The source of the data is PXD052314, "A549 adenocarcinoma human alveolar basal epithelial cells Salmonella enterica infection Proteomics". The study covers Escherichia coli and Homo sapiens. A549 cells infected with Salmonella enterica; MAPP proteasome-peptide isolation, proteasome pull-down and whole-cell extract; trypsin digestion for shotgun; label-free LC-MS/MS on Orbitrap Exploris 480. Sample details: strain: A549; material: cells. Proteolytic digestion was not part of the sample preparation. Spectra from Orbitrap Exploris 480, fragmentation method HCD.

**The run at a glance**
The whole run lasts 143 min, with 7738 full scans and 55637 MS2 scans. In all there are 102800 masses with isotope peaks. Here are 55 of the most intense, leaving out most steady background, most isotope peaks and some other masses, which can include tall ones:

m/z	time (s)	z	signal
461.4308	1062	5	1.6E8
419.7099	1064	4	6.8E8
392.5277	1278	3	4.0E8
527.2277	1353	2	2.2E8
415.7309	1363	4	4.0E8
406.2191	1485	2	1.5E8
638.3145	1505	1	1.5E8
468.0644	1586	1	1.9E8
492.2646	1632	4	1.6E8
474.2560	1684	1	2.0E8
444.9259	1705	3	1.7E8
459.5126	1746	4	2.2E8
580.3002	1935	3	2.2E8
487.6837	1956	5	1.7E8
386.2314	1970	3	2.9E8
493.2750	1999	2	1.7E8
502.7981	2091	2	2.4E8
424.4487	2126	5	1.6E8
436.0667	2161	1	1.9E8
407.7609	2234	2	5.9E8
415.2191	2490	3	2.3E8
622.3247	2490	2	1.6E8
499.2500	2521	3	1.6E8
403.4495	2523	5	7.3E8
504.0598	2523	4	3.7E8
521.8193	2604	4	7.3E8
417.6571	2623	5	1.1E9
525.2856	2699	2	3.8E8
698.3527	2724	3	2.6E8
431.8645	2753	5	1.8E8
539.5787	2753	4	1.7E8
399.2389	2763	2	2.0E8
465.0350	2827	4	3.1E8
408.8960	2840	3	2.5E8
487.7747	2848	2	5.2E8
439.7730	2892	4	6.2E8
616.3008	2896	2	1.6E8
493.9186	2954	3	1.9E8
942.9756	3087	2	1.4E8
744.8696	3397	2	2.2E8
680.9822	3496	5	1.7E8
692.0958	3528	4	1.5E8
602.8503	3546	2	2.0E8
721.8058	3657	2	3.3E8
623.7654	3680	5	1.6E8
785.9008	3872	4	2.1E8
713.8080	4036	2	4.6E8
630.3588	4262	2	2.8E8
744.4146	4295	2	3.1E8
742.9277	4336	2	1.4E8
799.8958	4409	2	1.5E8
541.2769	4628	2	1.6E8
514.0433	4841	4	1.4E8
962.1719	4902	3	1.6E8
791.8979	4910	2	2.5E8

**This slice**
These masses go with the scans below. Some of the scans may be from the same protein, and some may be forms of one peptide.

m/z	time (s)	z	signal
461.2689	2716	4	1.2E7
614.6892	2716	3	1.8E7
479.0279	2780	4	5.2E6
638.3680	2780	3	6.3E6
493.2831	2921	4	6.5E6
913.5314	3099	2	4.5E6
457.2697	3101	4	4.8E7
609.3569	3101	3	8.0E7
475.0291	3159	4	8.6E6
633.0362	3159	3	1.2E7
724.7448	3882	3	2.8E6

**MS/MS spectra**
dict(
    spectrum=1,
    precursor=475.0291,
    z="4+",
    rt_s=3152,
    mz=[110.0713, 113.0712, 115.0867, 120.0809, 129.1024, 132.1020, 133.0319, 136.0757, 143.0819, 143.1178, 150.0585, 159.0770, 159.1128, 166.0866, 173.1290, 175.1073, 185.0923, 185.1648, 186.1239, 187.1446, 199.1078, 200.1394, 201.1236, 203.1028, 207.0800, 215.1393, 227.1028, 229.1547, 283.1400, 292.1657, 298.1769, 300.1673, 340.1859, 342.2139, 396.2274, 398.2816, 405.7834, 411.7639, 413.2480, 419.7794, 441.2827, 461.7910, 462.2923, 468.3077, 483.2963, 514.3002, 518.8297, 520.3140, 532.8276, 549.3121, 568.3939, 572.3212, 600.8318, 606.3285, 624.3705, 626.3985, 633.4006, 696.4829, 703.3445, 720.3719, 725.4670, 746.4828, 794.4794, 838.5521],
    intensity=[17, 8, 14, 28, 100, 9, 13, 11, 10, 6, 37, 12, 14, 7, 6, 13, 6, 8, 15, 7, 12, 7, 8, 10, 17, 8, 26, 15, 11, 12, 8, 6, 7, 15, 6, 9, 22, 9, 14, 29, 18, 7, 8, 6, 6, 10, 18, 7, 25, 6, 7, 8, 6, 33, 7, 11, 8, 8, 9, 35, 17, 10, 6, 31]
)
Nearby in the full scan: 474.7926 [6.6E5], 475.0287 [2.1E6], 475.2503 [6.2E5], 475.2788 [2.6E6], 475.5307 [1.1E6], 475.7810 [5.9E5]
Fragment matches: 150.0585: y(1) +M, 207.0800: y(2) +G, 549.3121: y(5) +KLT, 606.3285: y(6) +G, 720.3719: y(7) +N, 143.0819: b(2) +AA, 342.2139: b(4) +KA, 441.2827: b(5) +V, 626.3985: b(7) +GK, 725.4670: b(8) +V, 838.5521: b(9) +I, 419.7794: b(9)++, 468.3077: b(10)++ +P, 532.8276: b(11)++ +E, 703.3445: y(7)-NH3, 115.0867: a(2), 300.1673: int. NGK, 340.1859: int. IPE, 413.2480: int. LNGK
Best hit: AAKAVGKVIPELNGKLTGM, 50%; else AAKAVGKVLPELNGKLTGM, 50%
Source protein: Glyceraldehyde-3-phosphate dehydrogenase (GAPDH, P04406) (or a close relative)

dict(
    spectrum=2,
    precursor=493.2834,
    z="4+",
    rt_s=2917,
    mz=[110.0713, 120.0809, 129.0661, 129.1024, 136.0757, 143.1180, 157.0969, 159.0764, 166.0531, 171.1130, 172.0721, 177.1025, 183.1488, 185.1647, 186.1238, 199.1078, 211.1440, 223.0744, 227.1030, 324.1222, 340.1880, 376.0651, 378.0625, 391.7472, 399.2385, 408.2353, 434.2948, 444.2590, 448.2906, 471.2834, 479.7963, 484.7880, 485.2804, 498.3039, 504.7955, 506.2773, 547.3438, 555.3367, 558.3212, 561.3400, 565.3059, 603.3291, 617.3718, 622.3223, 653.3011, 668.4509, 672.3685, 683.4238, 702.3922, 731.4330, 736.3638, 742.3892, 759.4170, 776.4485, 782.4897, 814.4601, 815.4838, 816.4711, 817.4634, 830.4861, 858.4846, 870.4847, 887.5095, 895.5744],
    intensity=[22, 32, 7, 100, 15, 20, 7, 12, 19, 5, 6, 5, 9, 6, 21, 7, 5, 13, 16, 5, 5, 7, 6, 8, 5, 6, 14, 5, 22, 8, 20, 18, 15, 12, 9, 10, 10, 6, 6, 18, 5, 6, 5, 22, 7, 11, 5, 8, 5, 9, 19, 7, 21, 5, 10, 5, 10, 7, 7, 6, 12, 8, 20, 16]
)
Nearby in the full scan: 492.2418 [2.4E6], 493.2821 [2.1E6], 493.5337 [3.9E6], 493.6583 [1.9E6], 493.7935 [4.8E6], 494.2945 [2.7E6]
Fragment matches: 166.0531: y(1) +M(+15.99), 223.0744: y(2) +G, 324.1222: y(3) +T, 565.3059: y(5) +KL, 622.3223: y(6) +G, 736.3638: y(7) +N, 129.0661: b(2) +GA, 399.2385: b(5) +AKA, 498.3039: b(6) +V, 683.4238: b(8) +GK, 782.4897: b(9) +V, 391.7472: b(9)++, 895.5744: b(10) +I, 448.2906: b(10)++, 561.3400: b(12)++ +PE, 159.0764: y(2)-CH4SO, 672.3685: y(7)-CH4SO, 815.4838: b(17)-NH3++, 340.1880: int. IPE
Best hit: GAAKAVGKVIPELNGKLTGM(+15.99), 50%; else GAAKAVGKVLPELNGKLTGM(+15.99), 50%
Source protein: Glyceraldehyde-3-phosphate dehydrogenase (GAPDH, P04406) (or a close relative)

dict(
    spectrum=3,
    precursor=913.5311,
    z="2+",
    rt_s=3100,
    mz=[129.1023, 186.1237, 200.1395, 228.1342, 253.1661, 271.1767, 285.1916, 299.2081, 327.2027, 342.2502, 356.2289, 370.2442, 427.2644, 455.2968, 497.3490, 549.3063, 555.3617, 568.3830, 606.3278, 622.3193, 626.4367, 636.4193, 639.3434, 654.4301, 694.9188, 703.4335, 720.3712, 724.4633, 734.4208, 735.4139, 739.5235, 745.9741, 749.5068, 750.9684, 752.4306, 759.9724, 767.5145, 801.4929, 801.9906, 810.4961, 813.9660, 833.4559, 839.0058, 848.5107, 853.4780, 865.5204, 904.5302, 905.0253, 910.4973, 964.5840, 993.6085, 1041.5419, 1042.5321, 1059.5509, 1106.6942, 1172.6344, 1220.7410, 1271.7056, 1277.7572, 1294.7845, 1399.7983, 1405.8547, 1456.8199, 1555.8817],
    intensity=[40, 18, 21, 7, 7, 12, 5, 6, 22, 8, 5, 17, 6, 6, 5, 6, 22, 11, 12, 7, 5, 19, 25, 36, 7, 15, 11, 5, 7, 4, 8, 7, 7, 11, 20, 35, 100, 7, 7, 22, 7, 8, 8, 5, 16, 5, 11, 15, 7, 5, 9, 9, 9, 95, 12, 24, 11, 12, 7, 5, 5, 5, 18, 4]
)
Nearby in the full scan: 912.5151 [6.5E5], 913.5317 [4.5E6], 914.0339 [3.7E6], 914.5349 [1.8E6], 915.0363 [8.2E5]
Fragment matches: 549.3063: y(5), 606.3278: y(6) +G, 720.3712: y(7) +N, 833.4559: y(8) +L, 1059.5509: y(10) +PE, 1172.6344: y(11) +I, 1271.7056: y(12) +V, 1399.7983: y(13) +K, 1456.8199: y(14) +G, 1555.8817: y(15) +V, 813.9660: y(16)++ +A, 200.1395: b(2) +AK, 271.1767: b(3) +A, 370.2442: b(4) +V, 427.2644: b(5) +G, 555.3617: b(6) +K, 654.4301: b(7) +V, 767.5145: b(8) +I, 993.6085: b(10) +PE, 1106.6942: b(11) +L, 1220.7410: b(12) +N, 1277.7572: b(13) +G, 1405.8547: b(14) +K, 703.4335: b(14)++, 759.9724: b(15)++ +L, 810.4961: b(16)++ +T, 839.0058: b(17)++ +G, 1041.5419: y(10)-H2O, 1042.5321: y(10)-NH3, 253.1661: b(3)-H2O, 636.4193: b(7)-H2O, 749.5068: b(8)-H2O, 694.9188: b(14)-NH3++, 750.9684: b(15)-H2O++, 801.4929: b(16)-H2O++, 801.9906: b(16)-NH3++, 342.2502: a(4), 626.4367: a(7), 739.5235: a(8), 904.5302: p-H2O++, 905.0253: p-NH3++, 186.1237: int. GK, 228.1342: int. LN, 285.1916: int. VGK, 299.2081: int. KAV, 356.2289: int. KAVG, 639.3434: int. PELNGK
Best hit: AKAVGKVIPELNGKLTGM, 50%; else AKAVGKVLPELNGKLTGM, 50%
Source protein: Glyceraldehyde-3-phosphate dehydrogenase (GAPDH, P04406) (or a close relative)

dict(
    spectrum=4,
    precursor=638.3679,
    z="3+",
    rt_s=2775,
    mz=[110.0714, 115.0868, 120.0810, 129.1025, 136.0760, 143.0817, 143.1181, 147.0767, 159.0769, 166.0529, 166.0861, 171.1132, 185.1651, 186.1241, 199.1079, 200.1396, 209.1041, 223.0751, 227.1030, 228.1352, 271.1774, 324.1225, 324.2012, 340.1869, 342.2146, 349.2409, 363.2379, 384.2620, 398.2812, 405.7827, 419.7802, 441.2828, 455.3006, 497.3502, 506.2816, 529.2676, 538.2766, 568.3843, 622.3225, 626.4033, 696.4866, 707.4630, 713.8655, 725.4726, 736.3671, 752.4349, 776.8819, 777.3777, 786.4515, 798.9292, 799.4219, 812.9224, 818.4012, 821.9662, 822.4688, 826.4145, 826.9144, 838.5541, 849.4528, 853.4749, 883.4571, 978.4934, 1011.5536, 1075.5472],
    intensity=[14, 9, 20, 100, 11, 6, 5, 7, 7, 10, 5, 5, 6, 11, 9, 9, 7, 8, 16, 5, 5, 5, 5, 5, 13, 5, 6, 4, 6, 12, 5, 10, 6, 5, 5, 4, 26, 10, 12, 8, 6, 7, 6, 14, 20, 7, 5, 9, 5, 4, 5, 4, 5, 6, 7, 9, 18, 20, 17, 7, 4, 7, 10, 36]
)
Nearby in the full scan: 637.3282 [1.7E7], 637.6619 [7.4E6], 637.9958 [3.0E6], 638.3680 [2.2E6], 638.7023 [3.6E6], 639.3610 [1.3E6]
Fragment matches: 166.0529: y(1) +M(+15.99), 223.0751: y(2) +G, 324.1225: y(3) +T, 622.3225: y(6) +GKL, 736.3671: y(7) +N, 849.4528: y(8) +L, 978.4934: y(9) +E, 1075.5472: y(10) +P, 538.2766: y(10)++, 786.4515: y(15)++, 821.9662: y(16)++ +A, 143.0817: b(2) +AA, 271.1774: b(3) +K, 342.2146: b(4) +A, 441.2828: b(5) +V, 626.4033: b(7) +GK, 725.4726: b(8) +V, 363.2379: b(8)++, 838.5541: b(9) +I, 419.7802: b(9)++, 159.0769: y(2)-CH4SO, 1011.5536: y(10)-CH4SO, 506.2816: y(10)-CH4SO++, 529.2676: y(10)-H2O++, 324.2012: b(4)-H2O, 707.4630: b(8)-H2O, 115.0868: a(2), 228.1352: int. AVG, 340.1869: int. IPE, 384.2620: int. VGKV, 822.4688: y(16)++ iso1
Best hit: AAKAVGKVIPELNGKLTGM(+15.99), 50%; else AAKAVGKVLPELNGKLTGM(+15.99), 50%
Source protein: Glyceraldehyde-3-phosphate dehydrogenase (GAPDH, P04406) (or a close relative)

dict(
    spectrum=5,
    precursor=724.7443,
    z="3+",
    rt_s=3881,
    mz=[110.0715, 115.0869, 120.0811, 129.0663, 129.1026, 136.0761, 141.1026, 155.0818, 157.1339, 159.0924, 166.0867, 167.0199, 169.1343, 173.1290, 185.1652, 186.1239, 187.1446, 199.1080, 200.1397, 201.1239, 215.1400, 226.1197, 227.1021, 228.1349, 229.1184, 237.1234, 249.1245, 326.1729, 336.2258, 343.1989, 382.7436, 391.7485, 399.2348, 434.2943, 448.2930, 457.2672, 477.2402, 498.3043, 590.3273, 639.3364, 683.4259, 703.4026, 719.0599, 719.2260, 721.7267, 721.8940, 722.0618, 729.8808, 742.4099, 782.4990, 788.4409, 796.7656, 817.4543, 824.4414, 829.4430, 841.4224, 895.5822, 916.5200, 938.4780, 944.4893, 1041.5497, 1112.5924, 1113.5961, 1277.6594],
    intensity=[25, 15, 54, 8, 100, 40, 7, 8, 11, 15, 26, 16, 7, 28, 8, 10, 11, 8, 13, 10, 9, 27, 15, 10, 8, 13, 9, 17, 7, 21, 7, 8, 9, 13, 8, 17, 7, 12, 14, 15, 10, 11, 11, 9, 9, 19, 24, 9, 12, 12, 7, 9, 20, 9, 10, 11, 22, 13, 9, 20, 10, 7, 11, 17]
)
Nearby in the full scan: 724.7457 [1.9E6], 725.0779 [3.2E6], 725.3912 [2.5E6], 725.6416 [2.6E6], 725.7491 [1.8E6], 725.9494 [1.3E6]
Fragment matches: 166.0867: y(1) +F, 237.1234: y(2) +A, 824.4414: y(8), 938.4780: y(9) +N, 1277.6594: y(12) +PEL, 639.3364: y(12)++, 129.0663: b(2) +GA, 399.2348: b(5) +AKA, 498.3043: b(6) +V, 683.4259: b(8) +GK, 782.4990: b(9) +V, 391.7485: b(9)++, 895.5822: b(10) +I, 448.2930: b(10)++, 703.4026: b(15)++, 829.4430: y(16)-NH3++, 382.7436: b(9)-H2O++, 719.0599: p-NH3+++, 228.1349: int. AVG, 120.0811: imm F
Best hit: GAAKAVGKVIPELNGKLTGMAF, 50%; else GAAKAVGKVLPELNGKLTGMAF, 50%
Source protein: Glyceraldehyde-3-phosphate dehydrogenase (GAPDH, P04406) (or a close relative)

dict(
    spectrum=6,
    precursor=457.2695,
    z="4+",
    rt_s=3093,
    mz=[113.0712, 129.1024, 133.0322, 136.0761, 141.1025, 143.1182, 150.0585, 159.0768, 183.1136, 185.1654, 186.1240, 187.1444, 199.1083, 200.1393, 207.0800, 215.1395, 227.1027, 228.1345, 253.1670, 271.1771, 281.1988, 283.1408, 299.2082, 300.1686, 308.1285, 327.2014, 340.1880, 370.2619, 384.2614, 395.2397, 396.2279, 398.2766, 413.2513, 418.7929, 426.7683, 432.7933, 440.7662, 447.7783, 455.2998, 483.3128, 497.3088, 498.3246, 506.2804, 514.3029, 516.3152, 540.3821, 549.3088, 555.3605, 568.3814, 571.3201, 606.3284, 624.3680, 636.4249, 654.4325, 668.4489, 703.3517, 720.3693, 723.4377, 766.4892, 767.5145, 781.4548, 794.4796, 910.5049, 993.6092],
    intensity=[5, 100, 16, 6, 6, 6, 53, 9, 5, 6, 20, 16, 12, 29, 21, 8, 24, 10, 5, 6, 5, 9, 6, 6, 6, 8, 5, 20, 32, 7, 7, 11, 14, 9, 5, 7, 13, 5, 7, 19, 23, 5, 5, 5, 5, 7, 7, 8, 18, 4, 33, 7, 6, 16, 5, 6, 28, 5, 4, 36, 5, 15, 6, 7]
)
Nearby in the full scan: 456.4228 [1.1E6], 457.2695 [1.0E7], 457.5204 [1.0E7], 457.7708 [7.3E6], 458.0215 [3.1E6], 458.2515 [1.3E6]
Fragment matches: 150.0585: y(1) +M, 207.0800: y(2) +G, 308.1285: y(3) +T, 549.3088: y(5) +KL, 606.3284: y(6) +G, 720.3693: y(7) +N, 200.1393: b(2) +AK, 271.1771: b(3) +A, 555.3605: b(6) +VGK, 654.4325: b(7) +V, 767.5145: b(8) +I, 384.2614: b(8)++, 993.6092: b(10) +PE, 497.3088: b(10)++, 703.3517: y(7)-NH3, 183.1136: b(2)-NH3, 253.1670: b(3)-H2O, 636.4249: b(7)-H2O, 159.0768: int. TG, 186.1240: int. GK, 187.1444: int. LT-CO, 199.1083: int. PE-CO, 215.1395: int. LT, 227.1027: int. PE, 228.1345: int. LN, 299.2082: int. KAV, 300.1686: int. NGK, 340.1880: int. IPE, 398.2766: int. GKVI, 413.2513: int. LNGK
Best hit: AKAVGKVIPELNGKLTGM, 50%; else AKAVGKVLPELNGKLTGM, 50%
Source protein: Glyceraldehyde-3-phosphate dehydrogenase (GAPDH, P04406) (or a close relative)

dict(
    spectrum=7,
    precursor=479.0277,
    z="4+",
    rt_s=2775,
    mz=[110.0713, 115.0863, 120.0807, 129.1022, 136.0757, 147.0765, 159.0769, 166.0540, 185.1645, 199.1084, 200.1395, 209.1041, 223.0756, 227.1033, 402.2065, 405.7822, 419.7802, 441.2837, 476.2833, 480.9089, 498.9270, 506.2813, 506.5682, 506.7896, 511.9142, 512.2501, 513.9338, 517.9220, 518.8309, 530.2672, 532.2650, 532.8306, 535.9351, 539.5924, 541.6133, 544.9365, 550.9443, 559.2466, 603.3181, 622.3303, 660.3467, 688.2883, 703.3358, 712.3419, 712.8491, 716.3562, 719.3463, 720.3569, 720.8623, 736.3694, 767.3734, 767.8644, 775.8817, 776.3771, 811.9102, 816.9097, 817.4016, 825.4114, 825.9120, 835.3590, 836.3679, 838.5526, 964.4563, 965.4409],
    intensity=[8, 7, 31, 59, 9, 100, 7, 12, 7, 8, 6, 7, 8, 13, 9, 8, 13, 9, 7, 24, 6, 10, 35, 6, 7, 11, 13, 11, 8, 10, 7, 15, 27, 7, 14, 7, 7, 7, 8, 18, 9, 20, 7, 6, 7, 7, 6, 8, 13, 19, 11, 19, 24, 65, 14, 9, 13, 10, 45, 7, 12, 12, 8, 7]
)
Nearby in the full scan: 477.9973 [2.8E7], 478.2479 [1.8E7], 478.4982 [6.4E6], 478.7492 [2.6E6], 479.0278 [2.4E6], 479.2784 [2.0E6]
Fragment matches: 166.0540: y(1) +M(+15.99), 223.0756: y(2) +G, 622.3303: y(6), 736.3694: y(7) +N, 441.2837: b(5), 838.5526: b(9), 419.7802: b(9)++, 532.8306: b(11)++ +PE, 159.0769: y(2)-CH4SO, 719.3463: y(7)-NH3, 115.0863: a(2)
Best hit: AAKAVGKVIPELNGKLTGM(+15.99), 45%; else AAKAVGKVLPELNGKLTGM(+15.99), 45%
Source protein: Glyceraldehyde-3-phosphate dehydrogenase (GAPDH, P04406) (or a close relative)

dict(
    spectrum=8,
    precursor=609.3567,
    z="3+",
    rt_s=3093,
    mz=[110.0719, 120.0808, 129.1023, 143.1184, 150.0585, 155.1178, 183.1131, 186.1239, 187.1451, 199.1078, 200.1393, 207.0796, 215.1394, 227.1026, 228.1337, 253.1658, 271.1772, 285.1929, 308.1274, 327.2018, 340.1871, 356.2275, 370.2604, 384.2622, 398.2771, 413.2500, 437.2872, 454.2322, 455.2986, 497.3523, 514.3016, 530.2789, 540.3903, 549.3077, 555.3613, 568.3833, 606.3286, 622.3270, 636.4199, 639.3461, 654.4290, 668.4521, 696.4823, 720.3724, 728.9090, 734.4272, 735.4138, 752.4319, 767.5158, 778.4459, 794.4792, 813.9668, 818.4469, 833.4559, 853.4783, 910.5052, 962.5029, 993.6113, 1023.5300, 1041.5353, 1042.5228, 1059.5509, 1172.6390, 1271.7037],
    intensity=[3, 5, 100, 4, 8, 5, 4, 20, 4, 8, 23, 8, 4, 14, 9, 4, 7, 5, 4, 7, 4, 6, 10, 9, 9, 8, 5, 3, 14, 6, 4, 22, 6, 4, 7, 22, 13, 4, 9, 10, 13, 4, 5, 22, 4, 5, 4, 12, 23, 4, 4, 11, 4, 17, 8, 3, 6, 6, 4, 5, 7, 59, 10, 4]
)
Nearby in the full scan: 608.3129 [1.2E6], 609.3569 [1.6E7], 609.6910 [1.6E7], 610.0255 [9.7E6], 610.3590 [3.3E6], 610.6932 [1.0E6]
Fragment matches: 150.0585: y(1) +M, 207.0796: y(2) +G, 308.1274: y(3) +T, 549.3077: y(5) +KL, 606.3286: y(6) +G, 720.3724: y(7) +N, 833.4559: y(8) +L, 962.5029: y(9) +E, 1059.5509: y(10) +P, 530.2789: y(10)++, 1172.6390: y(11) +I, 1271.7037: y(12) +V, 728.9090: y(14)++ +GK, 778.4459: y(15)++ +V, 813.9668: y(16)++ +A, 200.1393: b(2) +AK, 271.1772: b(3) +A, 555.3613: b(6) +VGK, 654.4290: b(7) +V, 767.5158: b(8) +I, 384.2622: b(8)++, 993.6113: b(10) +PE, 1041.5353: y(10)-H2O, 1042.5228: y(10)-NH3, 183.1131: b(2)-NH3, 253.1658: b(3)-H2O, 636.4199: b(7)-H2O, 186.1239: int. GK, 187.1451: int. LT-CO, 199.1078: int. PE-CO, 215.1394: int. LT, 227.1026: int. PE, 228.1337: int. LN, 285.1929: int. VGK, 340.1871: int. IPE, 356.2275: int. KAVG, 398.2771: int. GKVI, 413.2500: int. LNGK, 454.2322: int. PELN, 639.3461: int. PELNGK
Best hit: AKAVGKVIPELNGKLTGM, 50%; else AKAVGKVLPELNGKLTGM, 50%
Source protein: Glyceraldehyde-3-phosphate dehydrogenase (GAPDH, P04406) (or a close relative)

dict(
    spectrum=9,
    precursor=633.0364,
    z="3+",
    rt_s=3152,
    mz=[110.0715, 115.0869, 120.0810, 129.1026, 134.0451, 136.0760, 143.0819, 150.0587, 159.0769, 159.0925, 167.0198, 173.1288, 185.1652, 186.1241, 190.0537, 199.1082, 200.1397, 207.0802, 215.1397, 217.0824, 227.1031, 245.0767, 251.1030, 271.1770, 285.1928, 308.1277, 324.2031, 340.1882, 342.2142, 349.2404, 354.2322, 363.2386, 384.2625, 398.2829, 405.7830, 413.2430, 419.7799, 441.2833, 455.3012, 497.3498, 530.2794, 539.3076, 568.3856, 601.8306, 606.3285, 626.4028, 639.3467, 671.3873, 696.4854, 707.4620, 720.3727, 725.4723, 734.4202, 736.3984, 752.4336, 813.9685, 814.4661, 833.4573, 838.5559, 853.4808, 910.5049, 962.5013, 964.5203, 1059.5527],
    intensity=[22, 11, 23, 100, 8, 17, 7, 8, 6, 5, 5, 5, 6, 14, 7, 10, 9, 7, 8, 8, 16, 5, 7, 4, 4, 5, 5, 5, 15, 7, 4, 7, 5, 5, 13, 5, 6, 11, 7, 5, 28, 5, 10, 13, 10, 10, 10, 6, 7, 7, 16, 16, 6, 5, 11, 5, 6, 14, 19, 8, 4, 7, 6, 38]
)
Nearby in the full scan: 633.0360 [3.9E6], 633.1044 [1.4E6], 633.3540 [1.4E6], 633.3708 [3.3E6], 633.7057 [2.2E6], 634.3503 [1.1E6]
Fragment matches: 150.0587: y(1) +M, 207.0802: y(2) +G, 308.1277: y(3) +T, 606.3285: y(6) +GKL, 720.3727: y(7) +N, 833.4573: y(8) +L, 962.5013: y(9) +E, 1059.5527: y(10) +P, 530.2794: y(10)++, 813.9685: y(16)++, 143.0819: b(2) +AA, 271.1770: b(3) +K, 342.2142: b(4) +A, 441.2833: b(5) +V, 626.4028: b(7) +GK, 725.4723: b(8) +V, 363.2386: b(8)++, 838.5559: b(9) +I, 419.7799: b(9)++, 324.2031: b(4)-H2O, 707.4620: b(8)-H2O, 354.2322: b(8)-H2O++, 115.0869: a(2), 285.1928: int. VGK, 340.1882: int. IPE, 384.2625: int. VGKV, 639.3467: int. PELNGK, 814.4661: y(16)++ iso1
Best hit: AAKAVGKVIPELNGKLTGM, 50%; else AAKAVGKVLPELNGKLTGM, 50%
Source protein: Glyceraldehyde-3-phosphate dehydrogenase (GAPDH, P04406) (or a close relative)

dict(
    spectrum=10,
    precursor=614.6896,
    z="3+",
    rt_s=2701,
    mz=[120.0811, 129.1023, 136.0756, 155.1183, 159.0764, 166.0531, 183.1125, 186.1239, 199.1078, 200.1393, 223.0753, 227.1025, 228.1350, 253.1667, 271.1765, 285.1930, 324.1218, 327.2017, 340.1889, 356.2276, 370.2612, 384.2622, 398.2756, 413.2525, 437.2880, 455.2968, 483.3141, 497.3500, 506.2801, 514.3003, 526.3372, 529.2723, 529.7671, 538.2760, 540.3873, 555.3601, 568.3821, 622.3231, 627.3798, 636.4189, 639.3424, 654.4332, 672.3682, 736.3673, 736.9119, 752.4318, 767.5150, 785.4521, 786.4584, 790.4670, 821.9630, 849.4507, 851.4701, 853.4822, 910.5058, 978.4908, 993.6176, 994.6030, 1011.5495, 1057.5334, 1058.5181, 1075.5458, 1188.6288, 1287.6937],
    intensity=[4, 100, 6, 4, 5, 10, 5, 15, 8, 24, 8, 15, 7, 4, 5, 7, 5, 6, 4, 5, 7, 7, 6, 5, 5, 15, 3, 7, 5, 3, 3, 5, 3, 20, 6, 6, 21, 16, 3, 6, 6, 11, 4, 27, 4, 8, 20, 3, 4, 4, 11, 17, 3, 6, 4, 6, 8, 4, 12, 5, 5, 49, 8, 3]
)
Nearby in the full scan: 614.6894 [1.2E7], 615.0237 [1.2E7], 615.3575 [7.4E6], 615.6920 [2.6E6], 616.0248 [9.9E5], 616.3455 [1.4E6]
Fragment matches: 166.0531: y(1) +M(+15.99), 223.0753: y(2) +G, 324.1218: y(3) +T, 622.3231: y(6) +GKL, 736.3673: y(7) +N, 849.4507: y(8) +L, 978.4908: y(9) +E, 1075.5458: y(10) +P, 538.2760: y(10)++, 1188.6288: y(11) +I, 1287.6937: y(12) +V, 736.9119: y(14)++ +GK, 821.9630: y(16)++ +AV, 200.1393: b(2) +AK, 271.1765: b(3) +A, 555.3601: b(6) +VGK, 654.4332: b(7) +V, 767.5150: b(8) +I, 384.2622: b(8)++, 993.6176: b(10) +PE, 159.0764: y(2)-CH4SO, 672.3682: y(7)-CH4SO, 785.4521: y(8)-CH4SO, 1011.5495: y(10)-CH4SO, 1057.5334: y(10)-H2O, 1058.5181: y(10)-NH3, 506.2801: y(10)-CH4SO++, 529.2723: y(10)-H2O++, 529.7671: y(10)-NH3++, 183.1125: b(2)-NH3, 253.1667: b(3)-H2O, 636.4189: b(7)-H2O, 186.1239: int. GK, 199.1078: int. PE-CO, 227.1025: int. PE, 228.1350: int. LN, 285.1930: int. VGK, 340.1889: int. IPE, 356.2276: int. KAVG, 398.2756: int. GKVI, 413.2525: int. LNGK, 639.3424: int. PELNGK
Best hit: AKAVGKVIPELNGKLTGM(+15.99), 50%; else AKAVGKVLPELNGKLTGM(+15.99), 50%
Source protein: Glyceraldehyde-3-phosphate dehydrogenase (GAPDH, P04406) (or a close relative)

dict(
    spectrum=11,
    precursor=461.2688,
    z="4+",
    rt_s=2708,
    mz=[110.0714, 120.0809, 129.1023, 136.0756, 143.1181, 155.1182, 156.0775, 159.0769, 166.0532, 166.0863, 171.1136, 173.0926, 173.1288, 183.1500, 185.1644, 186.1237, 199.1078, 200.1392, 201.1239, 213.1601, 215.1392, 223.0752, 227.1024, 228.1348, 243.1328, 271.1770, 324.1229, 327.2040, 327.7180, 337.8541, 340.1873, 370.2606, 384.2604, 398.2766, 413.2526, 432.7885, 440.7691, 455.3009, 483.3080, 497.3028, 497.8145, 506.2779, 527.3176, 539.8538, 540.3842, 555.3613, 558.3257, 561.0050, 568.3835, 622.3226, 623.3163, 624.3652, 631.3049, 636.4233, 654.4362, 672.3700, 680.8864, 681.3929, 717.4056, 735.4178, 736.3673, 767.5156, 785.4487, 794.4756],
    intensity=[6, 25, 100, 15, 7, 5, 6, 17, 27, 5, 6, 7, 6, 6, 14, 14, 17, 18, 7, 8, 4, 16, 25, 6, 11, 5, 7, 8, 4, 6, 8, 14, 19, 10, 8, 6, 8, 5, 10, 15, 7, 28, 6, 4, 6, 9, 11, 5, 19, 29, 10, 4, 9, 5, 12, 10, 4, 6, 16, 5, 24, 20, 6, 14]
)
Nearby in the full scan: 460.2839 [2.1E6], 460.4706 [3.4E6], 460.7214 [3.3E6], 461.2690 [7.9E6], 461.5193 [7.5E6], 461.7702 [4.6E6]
Fragment matches: 166.0532: y(1) +M(+15.99), 223.0752: y(2) +G, 324.1229: y(3) +T, 622.3226: y(6) +GKL, 736.3673: y(7) +N, 200.1392: b(2) +AK, 271.1770: b(3) +A, 555.3613: b(6) +VGK, 654.4362: b(7) +V, 327.7180: b(7)++, 767.5156: b(8) +I, 384.2604: b(8)++, 432.7885: b(9)++ +P, 159.0769: y(2)-CH4SO, 558.3257: y(6)-CH4SO, 672.3700: y(7)-CH4SO, 785.4487: y(8)-CH4SO, 636.4233: b(7)-H2O, 228.1348: int. AVG, 340.1873: int. IPE, 398.2766: int. GKVI, 413.2526: int. LNGK
Best hit: AKAVGKVIPELNGKLTGM(+15.99), 50%; else AKAVGKVLPELNGKLTGM(+15.99), 50%
Source protein: Glyceraldehyde-3-phosphate dehydrogenase (GAPDH, P04406) (or a close relative)

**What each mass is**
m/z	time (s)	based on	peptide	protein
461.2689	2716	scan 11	AKAVGKVIPELNGKLTGM(+15.99) (I or L uncertain)	GAPDH (or a close relative)
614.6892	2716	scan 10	AKAVGKVIPELNGKLTGM(+15.99) (I or L uncertain)	GAPDH (or a close relative)
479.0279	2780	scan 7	AAKAVGKVIPELNGKLTGM(+15.99) (I or L uncertain)	GAPDH (or a close relative)
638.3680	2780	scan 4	AAKAVGKVIPELNGKLTGM(+15.99) (I or L uncertain)	GAPDH (or a close relative)
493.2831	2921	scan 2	GAAKAVGKVIPELNGKLTGM(+15.99) (I or L uncertain)	GAPDH (or a close relative)
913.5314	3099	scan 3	AKAVGKVIPELNGKLTGM (I or L uncertain)	GAPDH (or a close relative)
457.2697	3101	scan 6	AKAVGKVIPELNGKLTGM (I or L uncertain)	GAPDH (or a close relative)
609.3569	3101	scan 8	AKAVGKVIPELNGKLTGM (I or L uncertain)	GAPDH (or a close relative)
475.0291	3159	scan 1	AAKAVGKVIPELNGKLTGM (I or L uncertain)	GAPDH (or a close relative)
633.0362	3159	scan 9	AAKAVGKVIPELNGKLTGM (I or L uncertain)	GAPDH (or a close relative)
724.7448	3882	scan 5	GAAKAVGKVIPELNGKLTGMAF (I or L uncertain)	GAPDH (or a close relative)

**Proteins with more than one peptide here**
- Scans 1, 2, 3, 4, 5, 6, 7, 8, 9, 10 and 11: 4 peptides of Glyceraldehyde-3-phosphate dehydrogenase (GAPDH, P04406). These scans cover residues 212-233 of its 335 residues. Each could also come from a close relative.